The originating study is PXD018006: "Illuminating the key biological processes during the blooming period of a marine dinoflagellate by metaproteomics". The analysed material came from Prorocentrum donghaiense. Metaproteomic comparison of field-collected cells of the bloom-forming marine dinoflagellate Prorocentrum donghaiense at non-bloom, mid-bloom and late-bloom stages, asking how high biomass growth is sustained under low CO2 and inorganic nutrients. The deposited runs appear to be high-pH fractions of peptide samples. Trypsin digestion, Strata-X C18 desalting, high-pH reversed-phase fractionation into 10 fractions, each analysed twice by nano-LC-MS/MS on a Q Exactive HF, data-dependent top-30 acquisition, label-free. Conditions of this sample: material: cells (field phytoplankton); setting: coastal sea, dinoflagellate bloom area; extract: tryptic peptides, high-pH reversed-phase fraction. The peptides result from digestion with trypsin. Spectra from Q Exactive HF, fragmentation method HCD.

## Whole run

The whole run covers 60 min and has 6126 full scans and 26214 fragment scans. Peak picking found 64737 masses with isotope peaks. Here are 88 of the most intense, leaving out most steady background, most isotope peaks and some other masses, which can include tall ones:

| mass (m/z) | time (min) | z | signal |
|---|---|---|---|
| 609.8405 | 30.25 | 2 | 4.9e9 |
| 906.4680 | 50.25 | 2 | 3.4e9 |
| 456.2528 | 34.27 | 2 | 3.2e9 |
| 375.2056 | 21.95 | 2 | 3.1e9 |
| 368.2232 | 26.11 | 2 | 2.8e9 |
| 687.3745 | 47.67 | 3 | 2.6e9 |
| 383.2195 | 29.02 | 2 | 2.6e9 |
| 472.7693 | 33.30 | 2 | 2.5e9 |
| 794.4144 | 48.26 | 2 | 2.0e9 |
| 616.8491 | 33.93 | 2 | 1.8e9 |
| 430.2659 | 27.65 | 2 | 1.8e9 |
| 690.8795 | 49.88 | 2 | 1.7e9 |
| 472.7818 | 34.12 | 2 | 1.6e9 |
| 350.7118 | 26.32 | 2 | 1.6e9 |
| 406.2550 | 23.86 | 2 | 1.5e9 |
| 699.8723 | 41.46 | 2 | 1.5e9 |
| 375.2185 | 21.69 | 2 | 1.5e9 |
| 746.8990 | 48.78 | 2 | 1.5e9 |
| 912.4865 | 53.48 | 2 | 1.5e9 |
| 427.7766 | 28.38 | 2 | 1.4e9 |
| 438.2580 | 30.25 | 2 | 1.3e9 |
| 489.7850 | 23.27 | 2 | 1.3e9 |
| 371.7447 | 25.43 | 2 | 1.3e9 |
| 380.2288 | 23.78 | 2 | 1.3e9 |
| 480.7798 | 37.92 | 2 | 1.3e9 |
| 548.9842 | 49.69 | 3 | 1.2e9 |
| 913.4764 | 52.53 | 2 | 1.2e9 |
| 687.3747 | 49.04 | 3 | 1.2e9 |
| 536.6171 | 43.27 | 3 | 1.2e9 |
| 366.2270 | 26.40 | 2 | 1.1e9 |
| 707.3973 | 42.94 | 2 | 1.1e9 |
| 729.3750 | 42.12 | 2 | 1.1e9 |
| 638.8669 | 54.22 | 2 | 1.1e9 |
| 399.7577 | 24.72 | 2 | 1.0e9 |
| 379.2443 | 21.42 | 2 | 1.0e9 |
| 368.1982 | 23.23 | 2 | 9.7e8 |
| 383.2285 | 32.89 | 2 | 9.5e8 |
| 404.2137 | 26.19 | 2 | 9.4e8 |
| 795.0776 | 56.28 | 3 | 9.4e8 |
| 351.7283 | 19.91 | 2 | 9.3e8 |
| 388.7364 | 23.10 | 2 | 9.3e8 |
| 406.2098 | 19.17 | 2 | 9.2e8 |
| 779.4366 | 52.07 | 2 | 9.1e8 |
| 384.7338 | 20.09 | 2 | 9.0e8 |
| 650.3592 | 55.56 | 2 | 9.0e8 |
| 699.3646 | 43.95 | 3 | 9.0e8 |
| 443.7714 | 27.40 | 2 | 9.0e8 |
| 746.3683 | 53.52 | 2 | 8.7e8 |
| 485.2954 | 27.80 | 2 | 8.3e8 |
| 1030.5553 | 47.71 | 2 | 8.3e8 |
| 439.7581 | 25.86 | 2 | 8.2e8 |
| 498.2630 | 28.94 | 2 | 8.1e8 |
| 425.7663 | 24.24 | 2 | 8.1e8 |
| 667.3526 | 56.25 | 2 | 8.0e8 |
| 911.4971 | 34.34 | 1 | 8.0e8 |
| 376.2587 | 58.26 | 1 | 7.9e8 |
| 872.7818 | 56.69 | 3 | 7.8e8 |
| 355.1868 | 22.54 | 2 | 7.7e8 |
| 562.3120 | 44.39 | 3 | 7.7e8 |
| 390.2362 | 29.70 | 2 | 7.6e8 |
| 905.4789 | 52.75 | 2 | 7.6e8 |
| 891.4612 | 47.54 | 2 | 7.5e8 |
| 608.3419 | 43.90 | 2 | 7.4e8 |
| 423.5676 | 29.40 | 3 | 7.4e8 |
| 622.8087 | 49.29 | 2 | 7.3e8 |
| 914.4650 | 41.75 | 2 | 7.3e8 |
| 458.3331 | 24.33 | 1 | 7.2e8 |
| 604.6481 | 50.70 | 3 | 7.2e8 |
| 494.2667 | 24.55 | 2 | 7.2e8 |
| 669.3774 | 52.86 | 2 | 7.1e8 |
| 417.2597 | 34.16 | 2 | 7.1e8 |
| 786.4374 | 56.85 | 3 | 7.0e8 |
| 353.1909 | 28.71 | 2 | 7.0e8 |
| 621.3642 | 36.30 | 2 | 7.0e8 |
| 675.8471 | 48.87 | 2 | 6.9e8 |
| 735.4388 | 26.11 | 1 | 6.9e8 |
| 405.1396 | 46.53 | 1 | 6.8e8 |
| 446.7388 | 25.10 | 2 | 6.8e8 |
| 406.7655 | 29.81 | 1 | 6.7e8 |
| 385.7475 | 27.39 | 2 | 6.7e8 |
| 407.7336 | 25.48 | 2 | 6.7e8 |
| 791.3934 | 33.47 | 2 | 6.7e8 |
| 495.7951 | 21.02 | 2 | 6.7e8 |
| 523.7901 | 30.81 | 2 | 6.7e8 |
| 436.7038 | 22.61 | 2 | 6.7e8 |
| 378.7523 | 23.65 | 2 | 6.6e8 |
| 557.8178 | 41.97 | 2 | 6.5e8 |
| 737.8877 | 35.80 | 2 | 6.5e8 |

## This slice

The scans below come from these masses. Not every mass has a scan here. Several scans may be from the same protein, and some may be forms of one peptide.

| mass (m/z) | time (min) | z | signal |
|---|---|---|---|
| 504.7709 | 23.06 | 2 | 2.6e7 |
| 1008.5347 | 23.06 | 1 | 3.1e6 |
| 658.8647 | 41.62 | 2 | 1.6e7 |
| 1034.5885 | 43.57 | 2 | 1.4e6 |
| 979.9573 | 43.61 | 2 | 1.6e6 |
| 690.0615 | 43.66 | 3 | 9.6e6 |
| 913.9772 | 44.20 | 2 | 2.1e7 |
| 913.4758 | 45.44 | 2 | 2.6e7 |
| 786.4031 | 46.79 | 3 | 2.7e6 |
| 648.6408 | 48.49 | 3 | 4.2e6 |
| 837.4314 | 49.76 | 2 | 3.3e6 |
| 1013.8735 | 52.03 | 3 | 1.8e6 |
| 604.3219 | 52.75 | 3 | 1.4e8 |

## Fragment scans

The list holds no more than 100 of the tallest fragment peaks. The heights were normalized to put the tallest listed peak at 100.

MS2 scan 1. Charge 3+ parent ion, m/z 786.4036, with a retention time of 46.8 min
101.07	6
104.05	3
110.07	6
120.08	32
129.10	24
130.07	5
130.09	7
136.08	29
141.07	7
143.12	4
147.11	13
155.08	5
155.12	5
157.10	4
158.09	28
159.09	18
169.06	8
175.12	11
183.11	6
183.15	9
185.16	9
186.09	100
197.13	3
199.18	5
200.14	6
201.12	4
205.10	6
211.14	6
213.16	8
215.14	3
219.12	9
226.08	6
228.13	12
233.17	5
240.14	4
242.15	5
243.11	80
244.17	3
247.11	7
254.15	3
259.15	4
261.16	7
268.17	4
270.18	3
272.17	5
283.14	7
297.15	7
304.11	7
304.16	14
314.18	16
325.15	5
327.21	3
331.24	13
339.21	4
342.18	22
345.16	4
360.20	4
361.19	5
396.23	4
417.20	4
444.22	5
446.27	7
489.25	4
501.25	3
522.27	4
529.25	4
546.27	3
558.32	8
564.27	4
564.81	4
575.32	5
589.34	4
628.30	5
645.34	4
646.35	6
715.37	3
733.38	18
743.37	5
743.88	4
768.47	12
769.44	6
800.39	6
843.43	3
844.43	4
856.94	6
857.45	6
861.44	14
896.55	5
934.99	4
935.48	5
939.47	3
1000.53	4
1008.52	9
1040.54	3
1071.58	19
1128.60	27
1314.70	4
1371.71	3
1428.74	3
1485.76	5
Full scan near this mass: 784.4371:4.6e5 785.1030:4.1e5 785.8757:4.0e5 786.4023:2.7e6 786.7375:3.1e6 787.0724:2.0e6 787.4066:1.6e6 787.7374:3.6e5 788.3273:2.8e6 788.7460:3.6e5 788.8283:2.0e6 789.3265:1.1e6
Match: NAGVFGVLNGGGWGPIRSAEDRK
Probability correct: 0.90
Protein: Uncharacterized protein (PCOR1329_LOCUS16203, A0ABN9QZ43, Prorocentrum cordatum)
Ion assignments: 120.08 = imm F; 129.10 = y1-H2O+; 130.09 = y1-NH3+; 147.11 = y1+; 155.08 = internal GP; 157.10 = internal GV; 158.09 = a2+; 159.09 = imm W; 169.06 = b2-NH3+; 183.15 = internal PI-CO; 185.16 = internal VL-CO; 186.09 = b2+; 200.14 = internal LN-CO; 205.10 = internal FG; 211.14 = internal PI; 213.16 = internal VL; 226.08 = b3-NH3+; 228.13 = internal LN; 243.11 = b3+; 304.16 = internal GVF; 314.18 = a4+; 325.15 = b4-NH3+; 342.18 = b4+; 489.25 = b5+; 529.25 = b6-NH3+; 546.27 = b6+; 564.81 = y10++; 628.30 = b7-NH3+; 645.34 = b7+; 743.37 = y14++; 800.39 = y15++; 843.43 = y7-H2O+; 844.43 = y7-NH3+; 856.94 = y16++; 861.44 = y7+; 934.99 = y18++; 1008.52 = y19++; 1071.58 = y9+; 1128.60 = y10+; 1314.70 = y11+; 1371.71 = y12+; 1428.74 = y13+; 1485.76 = y14+

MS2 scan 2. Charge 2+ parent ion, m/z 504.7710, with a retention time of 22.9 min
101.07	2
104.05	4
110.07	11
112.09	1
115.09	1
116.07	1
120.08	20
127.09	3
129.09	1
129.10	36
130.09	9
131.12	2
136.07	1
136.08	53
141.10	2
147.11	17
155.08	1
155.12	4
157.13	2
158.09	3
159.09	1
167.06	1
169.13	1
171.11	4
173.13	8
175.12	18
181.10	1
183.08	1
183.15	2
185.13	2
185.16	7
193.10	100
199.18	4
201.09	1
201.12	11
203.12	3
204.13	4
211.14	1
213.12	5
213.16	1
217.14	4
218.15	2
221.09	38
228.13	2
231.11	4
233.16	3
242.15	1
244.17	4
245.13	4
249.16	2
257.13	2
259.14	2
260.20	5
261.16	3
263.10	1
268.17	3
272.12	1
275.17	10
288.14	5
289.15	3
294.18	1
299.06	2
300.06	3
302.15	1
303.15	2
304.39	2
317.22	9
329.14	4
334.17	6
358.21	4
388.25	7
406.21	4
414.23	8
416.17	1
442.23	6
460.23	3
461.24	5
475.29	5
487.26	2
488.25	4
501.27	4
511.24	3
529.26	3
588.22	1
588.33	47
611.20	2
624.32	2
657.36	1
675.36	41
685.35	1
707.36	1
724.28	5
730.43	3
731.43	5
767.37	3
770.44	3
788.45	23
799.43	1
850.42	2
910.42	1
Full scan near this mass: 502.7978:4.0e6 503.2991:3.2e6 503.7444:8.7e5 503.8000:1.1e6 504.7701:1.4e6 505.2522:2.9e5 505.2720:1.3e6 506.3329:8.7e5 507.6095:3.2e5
Match: GYLSPSSGLK
Probability correct: 0.99
Protein: Uncharacterized protein (PCOR1329_LOCUS16203, A0ABN9QZ43, Prorocentrum cordatum)
Ion assignments: 129.10 = y1-H2O+; 130.09 = y1-NH3+; 136.08 = imm Y; 147.11 = y1+; 171.11 = internal GL; 173.13 = internal LS-CO; 193.10 = a2+; 201.12 = internal LS; 221.09 = b2+; 260.20 = y2+; 272.12 = internal SPS; 317.22 = y3+; 329.14 = internal PSSG; 334.17 = b3+; 442.23 = internal PSSGL; 588.33 = y6+; 675.36 = y7+; 770.44 = y8-H2O+; 788.45 = y8+

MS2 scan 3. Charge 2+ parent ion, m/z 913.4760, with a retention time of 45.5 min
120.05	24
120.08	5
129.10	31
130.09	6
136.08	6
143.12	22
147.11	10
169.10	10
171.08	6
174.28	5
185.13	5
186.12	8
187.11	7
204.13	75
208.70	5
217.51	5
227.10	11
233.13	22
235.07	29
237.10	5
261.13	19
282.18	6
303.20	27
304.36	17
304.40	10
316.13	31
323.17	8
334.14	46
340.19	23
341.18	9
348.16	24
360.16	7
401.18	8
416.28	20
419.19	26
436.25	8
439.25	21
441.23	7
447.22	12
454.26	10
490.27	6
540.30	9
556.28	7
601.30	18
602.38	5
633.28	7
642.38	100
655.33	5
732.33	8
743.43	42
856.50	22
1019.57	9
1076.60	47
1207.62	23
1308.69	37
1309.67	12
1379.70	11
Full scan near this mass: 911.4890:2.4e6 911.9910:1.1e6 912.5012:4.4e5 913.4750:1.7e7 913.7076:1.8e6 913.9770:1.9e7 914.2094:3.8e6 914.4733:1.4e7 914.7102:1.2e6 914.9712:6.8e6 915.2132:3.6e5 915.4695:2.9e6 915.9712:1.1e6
Match: VSM(ox)LATMGYITPELVGK
Probability correct: 0.99
Protein: Uncharacterized protein (PCOR1329_LOCUS16203, A0ABN9QZ43, Prorocentrum cordatum)
Ion assignments: 129.10 = y1-H2O+; 130.09 = y1-NH3+; 136.08 = imm Y; 147.11 = y1+; 169.10 = b2-H2O+; 186.12 = y2-H2O+; 187.11 = b2+; 204.13 = y2+; 227.10 = internal PE; 233.13 = internal M(ox)L-CO; 235.07 = internal SM(ox); 261.13 = internal M(ox)L; 303.20 = y3+; 316.13 = b3-H2O+; 334.14 = b3+; 340.19 = internal PEL; 348.16 = internal SM(ox)L; 416.28 = y4+; 419.19 = internal SM(ox)LA; 439.25 = internal PELV; 441.23 = internal ITPE; 447.22 = b4+; 454.26 = b5-CH4SO+; 601.30 = b6-H2O+; 642.38 = y6+; 732.33 = b7-H2O+; 743.43 = y7+; 856.50 = y8+; 1019.57 = y9+; 1076.60 = y10+; 1207.62 = y11+; 1308.69 = y12+; 1379.70 = y13+

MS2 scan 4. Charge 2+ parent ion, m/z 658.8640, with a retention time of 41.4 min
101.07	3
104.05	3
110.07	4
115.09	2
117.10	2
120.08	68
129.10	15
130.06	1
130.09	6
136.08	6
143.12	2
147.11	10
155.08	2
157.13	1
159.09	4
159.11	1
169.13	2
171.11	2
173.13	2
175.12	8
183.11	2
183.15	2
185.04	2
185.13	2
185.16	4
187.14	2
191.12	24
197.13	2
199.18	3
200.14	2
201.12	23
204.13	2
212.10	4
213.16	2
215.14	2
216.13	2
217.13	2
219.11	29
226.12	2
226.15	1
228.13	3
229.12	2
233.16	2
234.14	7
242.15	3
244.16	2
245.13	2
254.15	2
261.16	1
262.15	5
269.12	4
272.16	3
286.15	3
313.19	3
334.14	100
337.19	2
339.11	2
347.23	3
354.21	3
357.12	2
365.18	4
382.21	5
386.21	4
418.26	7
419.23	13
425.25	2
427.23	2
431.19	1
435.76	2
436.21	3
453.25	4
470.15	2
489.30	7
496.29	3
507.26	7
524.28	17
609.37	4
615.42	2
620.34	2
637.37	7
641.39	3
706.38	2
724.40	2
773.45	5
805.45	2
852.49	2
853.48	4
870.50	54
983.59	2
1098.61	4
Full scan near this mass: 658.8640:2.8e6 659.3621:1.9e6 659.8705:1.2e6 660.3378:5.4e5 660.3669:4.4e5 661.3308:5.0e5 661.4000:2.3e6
Match: FADIPNGLAAISK
Probability correct: 0.50
Lower-ranked matches: FADIPNGLAALSK 0.50
Protein: Uncharacterized protein (PCOR1329_LOCUS16203, A0ABN9QZ43, Prorocentrum cordatum)
Ion assignments under the best match: 120.08 = imm F; 129.10 = y1-H2O+; 130.09 = y1-NH3+; 143.12 = internal GL-CO; 147.11 = y1+; 157.13 = internal LA-CO; 171.11 = internal GL; 173.13 = internal IS-CO; 183.11 = internal IS-H2O; 185.13 = internal LA; 191.12 = a2+; 201.12 = internal IS; 212.10 = internal PN; 216.13 = y2-H2O+; 219.11 = b2+; 229.12 = internal DI; 234.14 = y2+; 242.15 = internal GLA; 254.15 = internal AIS-H2O; 269.12 = internal PNG; 272.16 = internal AIS; 313.19 = internal GLAA; 334.14 = b3+; 347.23 = y3+; 382.21 = internal IPNG; 418.26 = y4+; 435.76 = y9++; 453.25 = internal PNGLA; 489.30 = y5+; 524.28 = internal PNGLAA; 641.39 = y7-H2O+; 773.45 = y8+; 852.49 = y9-H2O+; 853.48 = y9-NH3+; 870.50 = y9+; 983.59 = y10+; 1098.61 = y11+

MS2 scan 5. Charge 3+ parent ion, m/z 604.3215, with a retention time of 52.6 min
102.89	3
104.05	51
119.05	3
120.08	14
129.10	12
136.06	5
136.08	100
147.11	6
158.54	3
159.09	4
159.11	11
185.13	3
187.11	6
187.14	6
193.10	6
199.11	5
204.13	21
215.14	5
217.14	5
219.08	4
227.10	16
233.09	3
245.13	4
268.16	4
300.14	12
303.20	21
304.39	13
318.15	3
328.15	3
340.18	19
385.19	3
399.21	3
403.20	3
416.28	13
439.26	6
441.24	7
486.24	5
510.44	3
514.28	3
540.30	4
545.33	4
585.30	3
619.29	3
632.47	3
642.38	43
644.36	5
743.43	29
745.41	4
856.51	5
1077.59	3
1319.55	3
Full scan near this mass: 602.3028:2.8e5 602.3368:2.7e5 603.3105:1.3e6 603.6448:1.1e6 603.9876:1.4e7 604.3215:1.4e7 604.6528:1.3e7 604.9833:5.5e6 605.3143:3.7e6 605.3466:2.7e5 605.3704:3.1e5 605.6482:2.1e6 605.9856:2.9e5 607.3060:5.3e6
Match: VSMLATMGYITPELVGK as its M+1 isotope
Probability correct: 0.99
Protein: Uncharacterized protein (PCOR1329_LOCUS16203, A0ABN9QZ43, Prorocentrum cordatum)
Ion assignments: 104.05 = imm M; 129.10 = y1-H2O+; 136.08 = imm Y; 147.11 = y1+; 159.11 = a2+; 185.13 = internal LA; 187.11 = b2+; 187.14 = internal IT-CO; 199.11 = internal TP; 204.13 = y2+; 215.14 = internal IT; 217.14 = internal ML-CO; 219.08 = internal SM; 227.10 = internal PE; 233.09 = internal TM; 245.13 = internal ML; 300.14 = b3-H2O+; 303.20 = y3+; 318.15 = b3+; 328.15 = internal TPE; 340.18 = internal PEL; 403.20 = internal SMLA; 416.28 = y4+; 439.26 = internal PELV; 441.24 = internal ITPE; 545.33 = y5+; 585.30 = b6-H2O+; 642.38 = y6+; 743.43 = y7+; 856.51 = y8+

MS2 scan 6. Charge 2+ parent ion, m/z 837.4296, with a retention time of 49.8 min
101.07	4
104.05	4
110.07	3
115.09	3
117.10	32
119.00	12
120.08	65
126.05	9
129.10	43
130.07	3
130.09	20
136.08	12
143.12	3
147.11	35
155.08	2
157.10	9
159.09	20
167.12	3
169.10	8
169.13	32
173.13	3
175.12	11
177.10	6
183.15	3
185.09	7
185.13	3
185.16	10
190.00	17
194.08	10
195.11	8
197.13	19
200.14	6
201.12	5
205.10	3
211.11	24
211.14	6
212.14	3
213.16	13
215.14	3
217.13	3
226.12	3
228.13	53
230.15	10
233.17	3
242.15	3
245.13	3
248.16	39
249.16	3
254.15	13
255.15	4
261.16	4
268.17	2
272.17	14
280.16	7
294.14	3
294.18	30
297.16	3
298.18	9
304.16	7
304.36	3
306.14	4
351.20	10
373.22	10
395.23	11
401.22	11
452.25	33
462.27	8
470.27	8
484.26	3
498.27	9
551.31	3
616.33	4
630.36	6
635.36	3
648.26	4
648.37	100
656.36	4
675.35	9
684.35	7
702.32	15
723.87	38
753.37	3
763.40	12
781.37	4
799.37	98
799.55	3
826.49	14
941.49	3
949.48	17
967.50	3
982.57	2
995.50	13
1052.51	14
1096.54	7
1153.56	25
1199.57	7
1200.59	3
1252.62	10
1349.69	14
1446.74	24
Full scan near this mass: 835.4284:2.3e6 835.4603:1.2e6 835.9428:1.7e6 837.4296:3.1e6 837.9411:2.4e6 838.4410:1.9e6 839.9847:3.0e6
Match: VQPPVGFWDPVGFTK
Probability correct: 0.90
Protein: Uncharacterized protein (PCOR1329_LOCUS16203, A0ABN9QZ43, Prorocentrum cordatum)
Ion assignments: 101.07 = imm Q; 120.08 = imm F; 129.10 = y1-H2O+; 130.09 = y1-NH3+; 147.11 = y1+; 157.10 = internal VG; 159.09 = imm W; 167.12 = internal PP-CO; 169.13 = internal PV-CO; 177.10 = internal GF-CO; 195.11 = internal PP; 197.13 = internal PV; 200.14 = a2+; 205.10 = internal GF; 211.11 = b2-NH3+; 226.12 = internal QP; 228.13 = b2+; 230.15 = y2-H2O+; 248.16 = y2+; 254.15 = internal PVG; 294.18 = internal PPV; 304.16 = internal VGF; 306.14 = internal GFT; 351.20 = internal PPVG; 395.23 = y3+; 401.22 = internal PVGF; 452.25 = y4+; 498.27 = internal PPVGF; 551.31 = y5+; 630.36 = y6-H2O+; 648.37 = y6+; 675.35 = y12++; 684.35 = internal PPVGFW; 702.32 = internal PVGFWD; 723.87 = y13++; 763.40 = y7+; 949.48 = y8+; 1096.54 = y9+; 1153.56 = y10+; 1349.69 = y12+; 1446.74 = y13+

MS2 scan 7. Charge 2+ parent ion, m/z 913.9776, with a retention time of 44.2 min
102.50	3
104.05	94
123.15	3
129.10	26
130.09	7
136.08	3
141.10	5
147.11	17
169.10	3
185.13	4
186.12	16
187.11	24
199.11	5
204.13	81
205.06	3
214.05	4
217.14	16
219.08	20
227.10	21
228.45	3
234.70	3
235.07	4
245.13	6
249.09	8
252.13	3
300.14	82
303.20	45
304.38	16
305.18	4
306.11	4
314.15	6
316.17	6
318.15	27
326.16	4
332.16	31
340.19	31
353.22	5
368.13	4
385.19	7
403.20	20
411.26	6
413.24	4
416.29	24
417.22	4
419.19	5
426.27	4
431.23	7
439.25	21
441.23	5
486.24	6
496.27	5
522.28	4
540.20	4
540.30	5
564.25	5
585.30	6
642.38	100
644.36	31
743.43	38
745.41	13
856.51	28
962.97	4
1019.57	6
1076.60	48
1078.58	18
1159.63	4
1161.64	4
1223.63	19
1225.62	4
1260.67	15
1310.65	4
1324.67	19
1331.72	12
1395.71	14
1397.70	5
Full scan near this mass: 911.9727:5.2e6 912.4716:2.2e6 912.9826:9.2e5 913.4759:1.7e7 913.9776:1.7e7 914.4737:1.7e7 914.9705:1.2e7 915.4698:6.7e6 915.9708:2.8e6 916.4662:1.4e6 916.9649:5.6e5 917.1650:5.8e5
Match: VSMLATM(ox)GYITPELVGK as its M+1 isotope
Probability correct: 0.99
Protein: Uncharacterized protein (PCOR1329_LOCUS16203, A0ABN9QZ43, Prorocentrum cordatum)
Ion assignments: 104.05 = imm M; 129.10 = y1-H2O+; 130.09 = y1-NH3+; 136.08 = imm Y; 147.11 = y1+; 169.10 = b2-H2O+; 185.13 = internal LA; 186.12 = y2-H2O+; 187.11 = b2+; 199.11 = internal TP; 204.13 = y2+; 205.06 = internal M(ox)G; 217.14 = internal ML-CO; 219.08 = internal SM; 227.10 = internal PE; 245.13 = internal ML; 249.09 = internal TM(ox); 300.14 = b3-H2O+; 303.20 = y3+; 306.11 = internal TM(ox)G; 314.15 = internal SML-H2O; 316.17 = internal MLA; 318.15 = b3+; 332.16 = internal SML; 340.19 = internal PEL; 368.13 = internal M(ox)GY; 403.20 = internal SMLA; 416.29 = y4+; 431.23 = b4+; 439.25 = internal PELV; 441.23 = internal ITPE; 496.27 = internal PELVG; 585.30 = b6-H2O+; 642.38 = y6+; 743.43 = y7+; 856.51 = y8+; 1019.57 = y9+; 1076.60 = y10+; 1159.63 = y11-CH4SO+; 1223.63 = y11+; 1324.67 = y12+; 1331.72 = y13-CH4SO+; 1395.71 = y13+

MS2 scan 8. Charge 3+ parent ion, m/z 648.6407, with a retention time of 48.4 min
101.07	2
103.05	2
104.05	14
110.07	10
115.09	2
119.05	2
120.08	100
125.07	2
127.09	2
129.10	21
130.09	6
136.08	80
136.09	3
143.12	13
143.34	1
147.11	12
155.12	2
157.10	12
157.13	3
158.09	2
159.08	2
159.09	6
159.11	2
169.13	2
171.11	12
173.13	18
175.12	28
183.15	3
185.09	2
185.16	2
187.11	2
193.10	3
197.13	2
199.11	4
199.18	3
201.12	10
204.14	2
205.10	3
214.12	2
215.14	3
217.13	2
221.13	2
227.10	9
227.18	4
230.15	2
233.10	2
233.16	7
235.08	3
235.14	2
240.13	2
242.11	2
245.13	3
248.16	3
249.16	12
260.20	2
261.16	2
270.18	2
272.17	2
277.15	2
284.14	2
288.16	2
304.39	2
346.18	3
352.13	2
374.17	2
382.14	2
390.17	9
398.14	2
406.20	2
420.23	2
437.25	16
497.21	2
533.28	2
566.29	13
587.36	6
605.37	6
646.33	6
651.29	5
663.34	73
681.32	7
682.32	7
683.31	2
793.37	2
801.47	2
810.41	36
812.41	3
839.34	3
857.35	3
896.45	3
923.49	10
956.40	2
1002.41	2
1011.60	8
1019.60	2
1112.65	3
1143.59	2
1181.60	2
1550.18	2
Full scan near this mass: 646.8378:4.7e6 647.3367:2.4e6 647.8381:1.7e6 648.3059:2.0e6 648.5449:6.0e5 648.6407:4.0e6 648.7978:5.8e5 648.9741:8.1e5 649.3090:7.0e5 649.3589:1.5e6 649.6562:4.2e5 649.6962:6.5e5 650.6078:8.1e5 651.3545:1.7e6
Match: VSM(ox)YATMGYIFPEYVR as its M+1 isotope
Probability correct: 0.95
Protein: Uncharacterized protein (PCOR1329_LOCUS16203, A0ABN9QZ43, Prorocentrum cordatum)
Ion assignments: 104.05 = imm M; 120.08 = imm F; 136.08 = imm Y; 158.09 = y1-NH3+; 159.11 = a2+; 175.12 = y1+; 187.11 = b2+; 199.11 = internal PE-CO; 205.10 = internal TM-CO; 217.13 = internal FP-CO; 227.10 = internal PE; 233.10 = internal TM; 233.16 = internal IF-CO; 235.08 = internal SM(ox); 245.13 = internal FP; 249.16 = internal YI-CO; 261.16 = internal IF; 277.15 = internal YI; 352.13 = internal MGY; 374.17 = internal FPE; 390.17 = internal PEY; 398.14 = internal SM(ox)Y; 420.23 = y3-NH3+; 437.25 = y3+; 497.21 = b4+; 566.29 = y4+; 646.33 = y5-NH3+; 651.29 = b6-H2O+; 663.34 = y5+; 810.41 = y6+; 839.34 = b8-H2O+; 857.35 = b8+; 923.49 = y7+; 1002.41 = b9-H2O+; 1143.59 = y9+

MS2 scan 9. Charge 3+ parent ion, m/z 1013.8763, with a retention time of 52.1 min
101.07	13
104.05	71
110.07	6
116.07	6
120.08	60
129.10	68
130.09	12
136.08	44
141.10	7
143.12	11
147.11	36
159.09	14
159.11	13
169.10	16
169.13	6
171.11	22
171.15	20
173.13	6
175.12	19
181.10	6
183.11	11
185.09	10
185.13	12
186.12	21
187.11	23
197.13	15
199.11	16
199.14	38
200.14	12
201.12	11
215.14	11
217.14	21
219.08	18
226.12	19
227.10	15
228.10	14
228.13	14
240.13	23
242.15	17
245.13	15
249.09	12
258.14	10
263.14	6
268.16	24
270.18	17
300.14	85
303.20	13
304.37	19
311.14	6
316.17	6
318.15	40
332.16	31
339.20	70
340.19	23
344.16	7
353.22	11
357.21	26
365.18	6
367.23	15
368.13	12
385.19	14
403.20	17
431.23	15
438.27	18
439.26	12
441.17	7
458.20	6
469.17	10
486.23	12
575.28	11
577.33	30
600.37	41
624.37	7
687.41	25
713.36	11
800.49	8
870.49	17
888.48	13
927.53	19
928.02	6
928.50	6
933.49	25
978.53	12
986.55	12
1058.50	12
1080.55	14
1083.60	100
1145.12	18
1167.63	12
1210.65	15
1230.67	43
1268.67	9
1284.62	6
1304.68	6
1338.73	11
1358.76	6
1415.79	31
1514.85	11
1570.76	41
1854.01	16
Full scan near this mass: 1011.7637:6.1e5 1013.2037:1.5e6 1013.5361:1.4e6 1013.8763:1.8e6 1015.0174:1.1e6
Match: VSMLATM(ox)GYITPELVGKFPGEISPSLGVK as its M+2 isotope
Probability correct: 0.99
Protein: Uncharacterized protein (PCOR1329_LOCUS16203, A0ABN9QZ43, Prorocentrum cordatum)
Ion assignments: 104.05 = imm M; 120.08 = imm F; 129.10 = y1-H2O+; 130.09 = y1-NH3+; 136.08 = imm Y; 147.11 = y1+; 159.11 = a2+; 169.10 = b2-H2O+; 187.11 = b2+; 240.13 = internal SLG-H2O; 258.14 = internal SLG; 270.18 = internal LVG; 300.14 = b3-H2O+; 303.20 = y3+; 316.17 = internal MLA; 318.15 = b3+; 332.16 = internal SML; 340.19 = internal PEL; 357.21 = internal SLGV; 368.13 = internal M(ox)GY; 403.20 = internal SMLA; 431.23 = b4+; 439.26 = internal PELV; 469.17 = internal TM(ox)GY; 600.37 = y6+; 624.37 = internal PELVGK; 687.41 = y7+; 800.49 = y8+; 870.49 = y17-NH3++; 927.53 = y18++; 986.55 = y10+; 1083.60 = y11+; 1230.67 = y12+; 1268.67 = y24++; 1358.76 = y13+; 1415.79 = y14+; 1514.85 = y15+; 1854.01 = y18+

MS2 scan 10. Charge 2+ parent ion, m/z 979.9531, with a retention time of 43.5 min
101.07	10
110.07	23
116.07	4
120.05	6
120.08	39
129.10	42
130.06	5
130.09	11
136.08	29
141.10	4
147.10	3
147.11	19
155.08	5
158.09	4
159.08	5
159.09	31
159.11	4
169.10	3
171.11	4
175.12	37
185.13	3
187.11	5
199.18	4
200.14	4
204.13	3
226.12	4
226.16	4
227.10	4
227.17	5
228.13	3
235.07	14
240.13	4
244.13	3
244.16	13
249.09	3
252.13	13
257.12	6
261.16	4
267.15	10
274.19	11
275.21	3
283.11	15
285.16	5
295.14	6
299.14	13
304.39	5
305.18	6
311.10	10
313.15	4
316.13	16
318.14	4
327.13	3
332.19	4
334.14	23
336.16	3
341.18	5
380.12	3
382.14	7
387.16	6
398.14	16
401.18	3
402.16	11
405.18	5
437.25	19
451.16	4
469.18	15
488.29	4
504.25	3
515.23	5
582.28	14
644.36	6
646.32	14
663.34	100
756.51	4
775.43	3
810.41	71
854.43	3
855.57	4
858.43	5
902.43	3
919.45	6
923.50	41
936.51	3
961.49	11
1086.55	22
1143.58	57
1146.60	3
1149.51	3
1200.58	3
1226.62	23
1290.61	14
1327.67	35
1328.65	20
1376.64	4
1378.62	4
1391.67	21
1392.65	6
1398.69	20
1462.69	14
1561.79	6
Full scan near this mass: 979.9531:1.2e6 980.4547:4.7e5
Match: VSM(ox)YATM(ox)GYIFPEYVR
Probability correct: 0.99
Protein: Uncharacterized protein (PCOR1329_LOCUS16203, A0ABN9QZ43, Prorocentrum cordatum)
Ion assignments: 120.08 = imm F; 136.08 = imm Y; 158.09 = y1-NH3+; 159.11 = a2+; 169.10 = b2-H2O+; 175.12 = y1+; 187.11 = b2+; 227.10 = internal PE; 235.07 = internal SM(ox); 249.09 = internal TM(ox); 261.16 = internal IF; 274.19 = y2+; 283.11 = internal M(ox)Y-CO; 311.10 = internal M(ox)Y; 316.13 = b3-H2O+; 318.14 = internal YAT-H2O; 334.14 = b3+; 336.16 = internal YAT; 380.12 = internal SM(ox)Y-H2O; 382.14 = internal M(ox)YA; 398.14 = internal SM(ox)Y; 437.25 = y3+; 469.18 = internal SM(ox)YA; 646.32 = y5-NH3+; 663.34 = y5+; 810.41 = y6+; 923.50 = y7+; 1086.55 = y8+; 1143.58 = y9+; 1226.62 = y10-CH4SO+; 1290.61 = y10+; 1327.67 = y11-CH4SO+; 1391.67 = y11+; 1398.69 = y12-CH4SO+; 1462.69 = y12+

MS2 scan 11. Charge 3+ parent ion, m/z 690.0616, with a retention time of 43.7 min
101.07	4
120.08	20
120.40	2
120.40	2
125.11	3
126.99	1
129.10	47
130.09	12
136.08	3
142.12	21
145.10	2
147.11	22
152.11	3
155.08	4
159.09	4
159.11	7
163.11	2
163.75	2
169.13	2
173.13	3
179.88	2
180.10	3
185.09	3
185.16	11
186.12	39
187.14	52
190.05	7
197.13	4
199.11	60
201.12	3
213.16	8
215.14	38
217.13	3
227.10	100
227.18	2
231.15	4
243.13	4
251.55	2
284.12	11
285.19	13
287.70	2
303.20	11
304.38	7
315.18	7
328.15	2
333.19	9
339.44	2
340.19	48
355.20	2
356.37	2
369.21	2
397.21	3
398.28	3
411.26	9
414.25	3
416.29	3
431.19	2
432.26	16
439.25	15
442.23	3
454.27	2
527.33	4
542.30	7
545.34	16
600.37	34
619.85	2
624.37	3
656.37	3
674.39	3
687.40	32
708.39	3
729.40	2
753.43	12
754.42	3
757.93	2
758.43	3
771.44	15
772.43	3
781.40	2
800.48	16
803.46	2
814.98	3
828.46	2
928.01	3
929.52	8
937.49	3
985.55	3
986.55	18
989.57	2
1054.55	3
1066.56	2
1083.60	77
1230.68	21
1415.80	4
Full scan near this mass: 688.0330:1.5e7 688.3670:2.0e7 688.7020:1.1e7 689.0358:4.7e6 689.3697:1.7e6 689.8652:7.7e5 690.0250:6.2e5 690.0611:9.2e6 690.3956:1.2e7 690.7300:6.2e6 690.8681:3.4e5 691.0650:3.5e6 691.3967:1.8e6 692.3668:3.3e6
Match: ITPELVGKFPGEISPSLGVK
Probability correct: 0.99
Protein: Uncharacterized protein (PCOR1329_LOCUS16203, A0ABN9QZ43, Prorocentrum cordatum)
Ion assignments: 120.08 = imm F; 129.10 = y1-H2O+; 130.09 = y1-NH3+; 147.11 = y1+; 152.11 = y3++; 187.14 = a2+; 197.13 = b2-H2O+; 215.14 = b2+; 284.12 = internal PGE; 285.19 = y3-H2O+; 303.20 = y3+; 328.15 = internal TPE; 333.19 = internal GKF; 340.19 = internal PEL; 355.20 = internal PSLG; 397.21 = internal PGEI; 398.28 = y4-H2O+; 416.29 = y4+; 431.19 = internal FPGE; 432.26 = internal VGKF; 439.25 = internal PELV; 454.27 = internal PSLGV; 542.30 = y11++; 600.37 = y6+; 624.37 = internal PELVGK; 687.40 = y7+; 708.39 = y14++; 757.93 = y15++; 758.43 = y15++ M+1; 800.48 = y8+; 929.52 = y9+; 985.55 = b9+; 986.55 = y10+; 1083.60 = y11+; 1230.68 = y12+; 1415.80 = y14+

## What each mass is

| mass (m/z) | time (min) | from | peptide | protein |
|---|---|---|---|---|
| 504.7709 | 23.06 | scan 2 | GYLSPSSGLK | Uncharacterized protein (A0ABN9QZ43) |
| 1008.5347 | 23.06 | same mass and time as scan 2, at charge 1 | GYLSPSSGLK | Uncharacterized protein (A0ABN9QZ43) |
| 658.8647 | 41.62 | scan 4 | FADIPNGLAAISK (I or L uncertain) | Uncharacterized protein (A0ABN9QZ43) |
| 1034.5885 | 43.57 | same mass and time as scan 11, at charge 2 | ITPELVGKFPGEISPSLGVK | Uncharacterized protein (A0ABN9QZ43) |
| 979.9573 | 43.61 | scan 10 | VSM(ox)YATM(ox)GYIFPEYVR | Uncharacterized protein (A0ABN9QZ43) |
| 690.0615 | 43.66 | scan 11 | ITPELVGKFPGEISPSLGVK | Uncharacterized protein (A0ABN9QZ43) |
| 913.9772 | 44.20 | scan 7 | VSMLATM(ox)GYITPELVGK as its M+1 isotope | Uncharacterized protein (A0ABN9QZ43) |
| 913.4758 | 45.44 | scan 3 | VSM(ox)LATMGYITPELVGK | Uncharacterized protein (A0ABN9QZ43) |
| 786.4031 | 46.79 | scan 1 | NAGVFGVLNGGGWGPIRSAEDRK | Uncharacterized protein (A0ABN9QZ43) |
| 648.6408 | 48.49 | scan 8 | VSM(ox)YATMGYIFPEYVR as its M+1 isotope | Uncharacterized protein (A0ABN9QZ43) |
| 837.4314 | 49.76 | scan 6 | VQPPVGFWDPVGFTK | Uncharacterized protein (A0ABN9QZ43) |
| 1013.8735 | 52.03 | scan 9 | VSMLATM(ox)GYITPELVGKFPGEISPSLGVK as its M+2 isotope | Uncharacterized protein (A0ABN9QZ43) |
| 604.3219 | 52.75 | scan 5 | VSMLATMGYITPELVGK as its M+1 isotope | Uncharacterized protein (A0ABN9QZ43) |

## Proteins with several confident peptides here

- Scans 1, 2, 3, 4, 5, 6, 7, 8, 9, 10 and 11: 8 peptides of Uncharacterized protein (PCOR1329_LOCUS16203, A0ABN9QZ43, Prorocentrum cordatum). These scans cover residues 334-343, 455-469, 489-517, 694-706, 914-936 and 1021-1036 of its 1681 residues.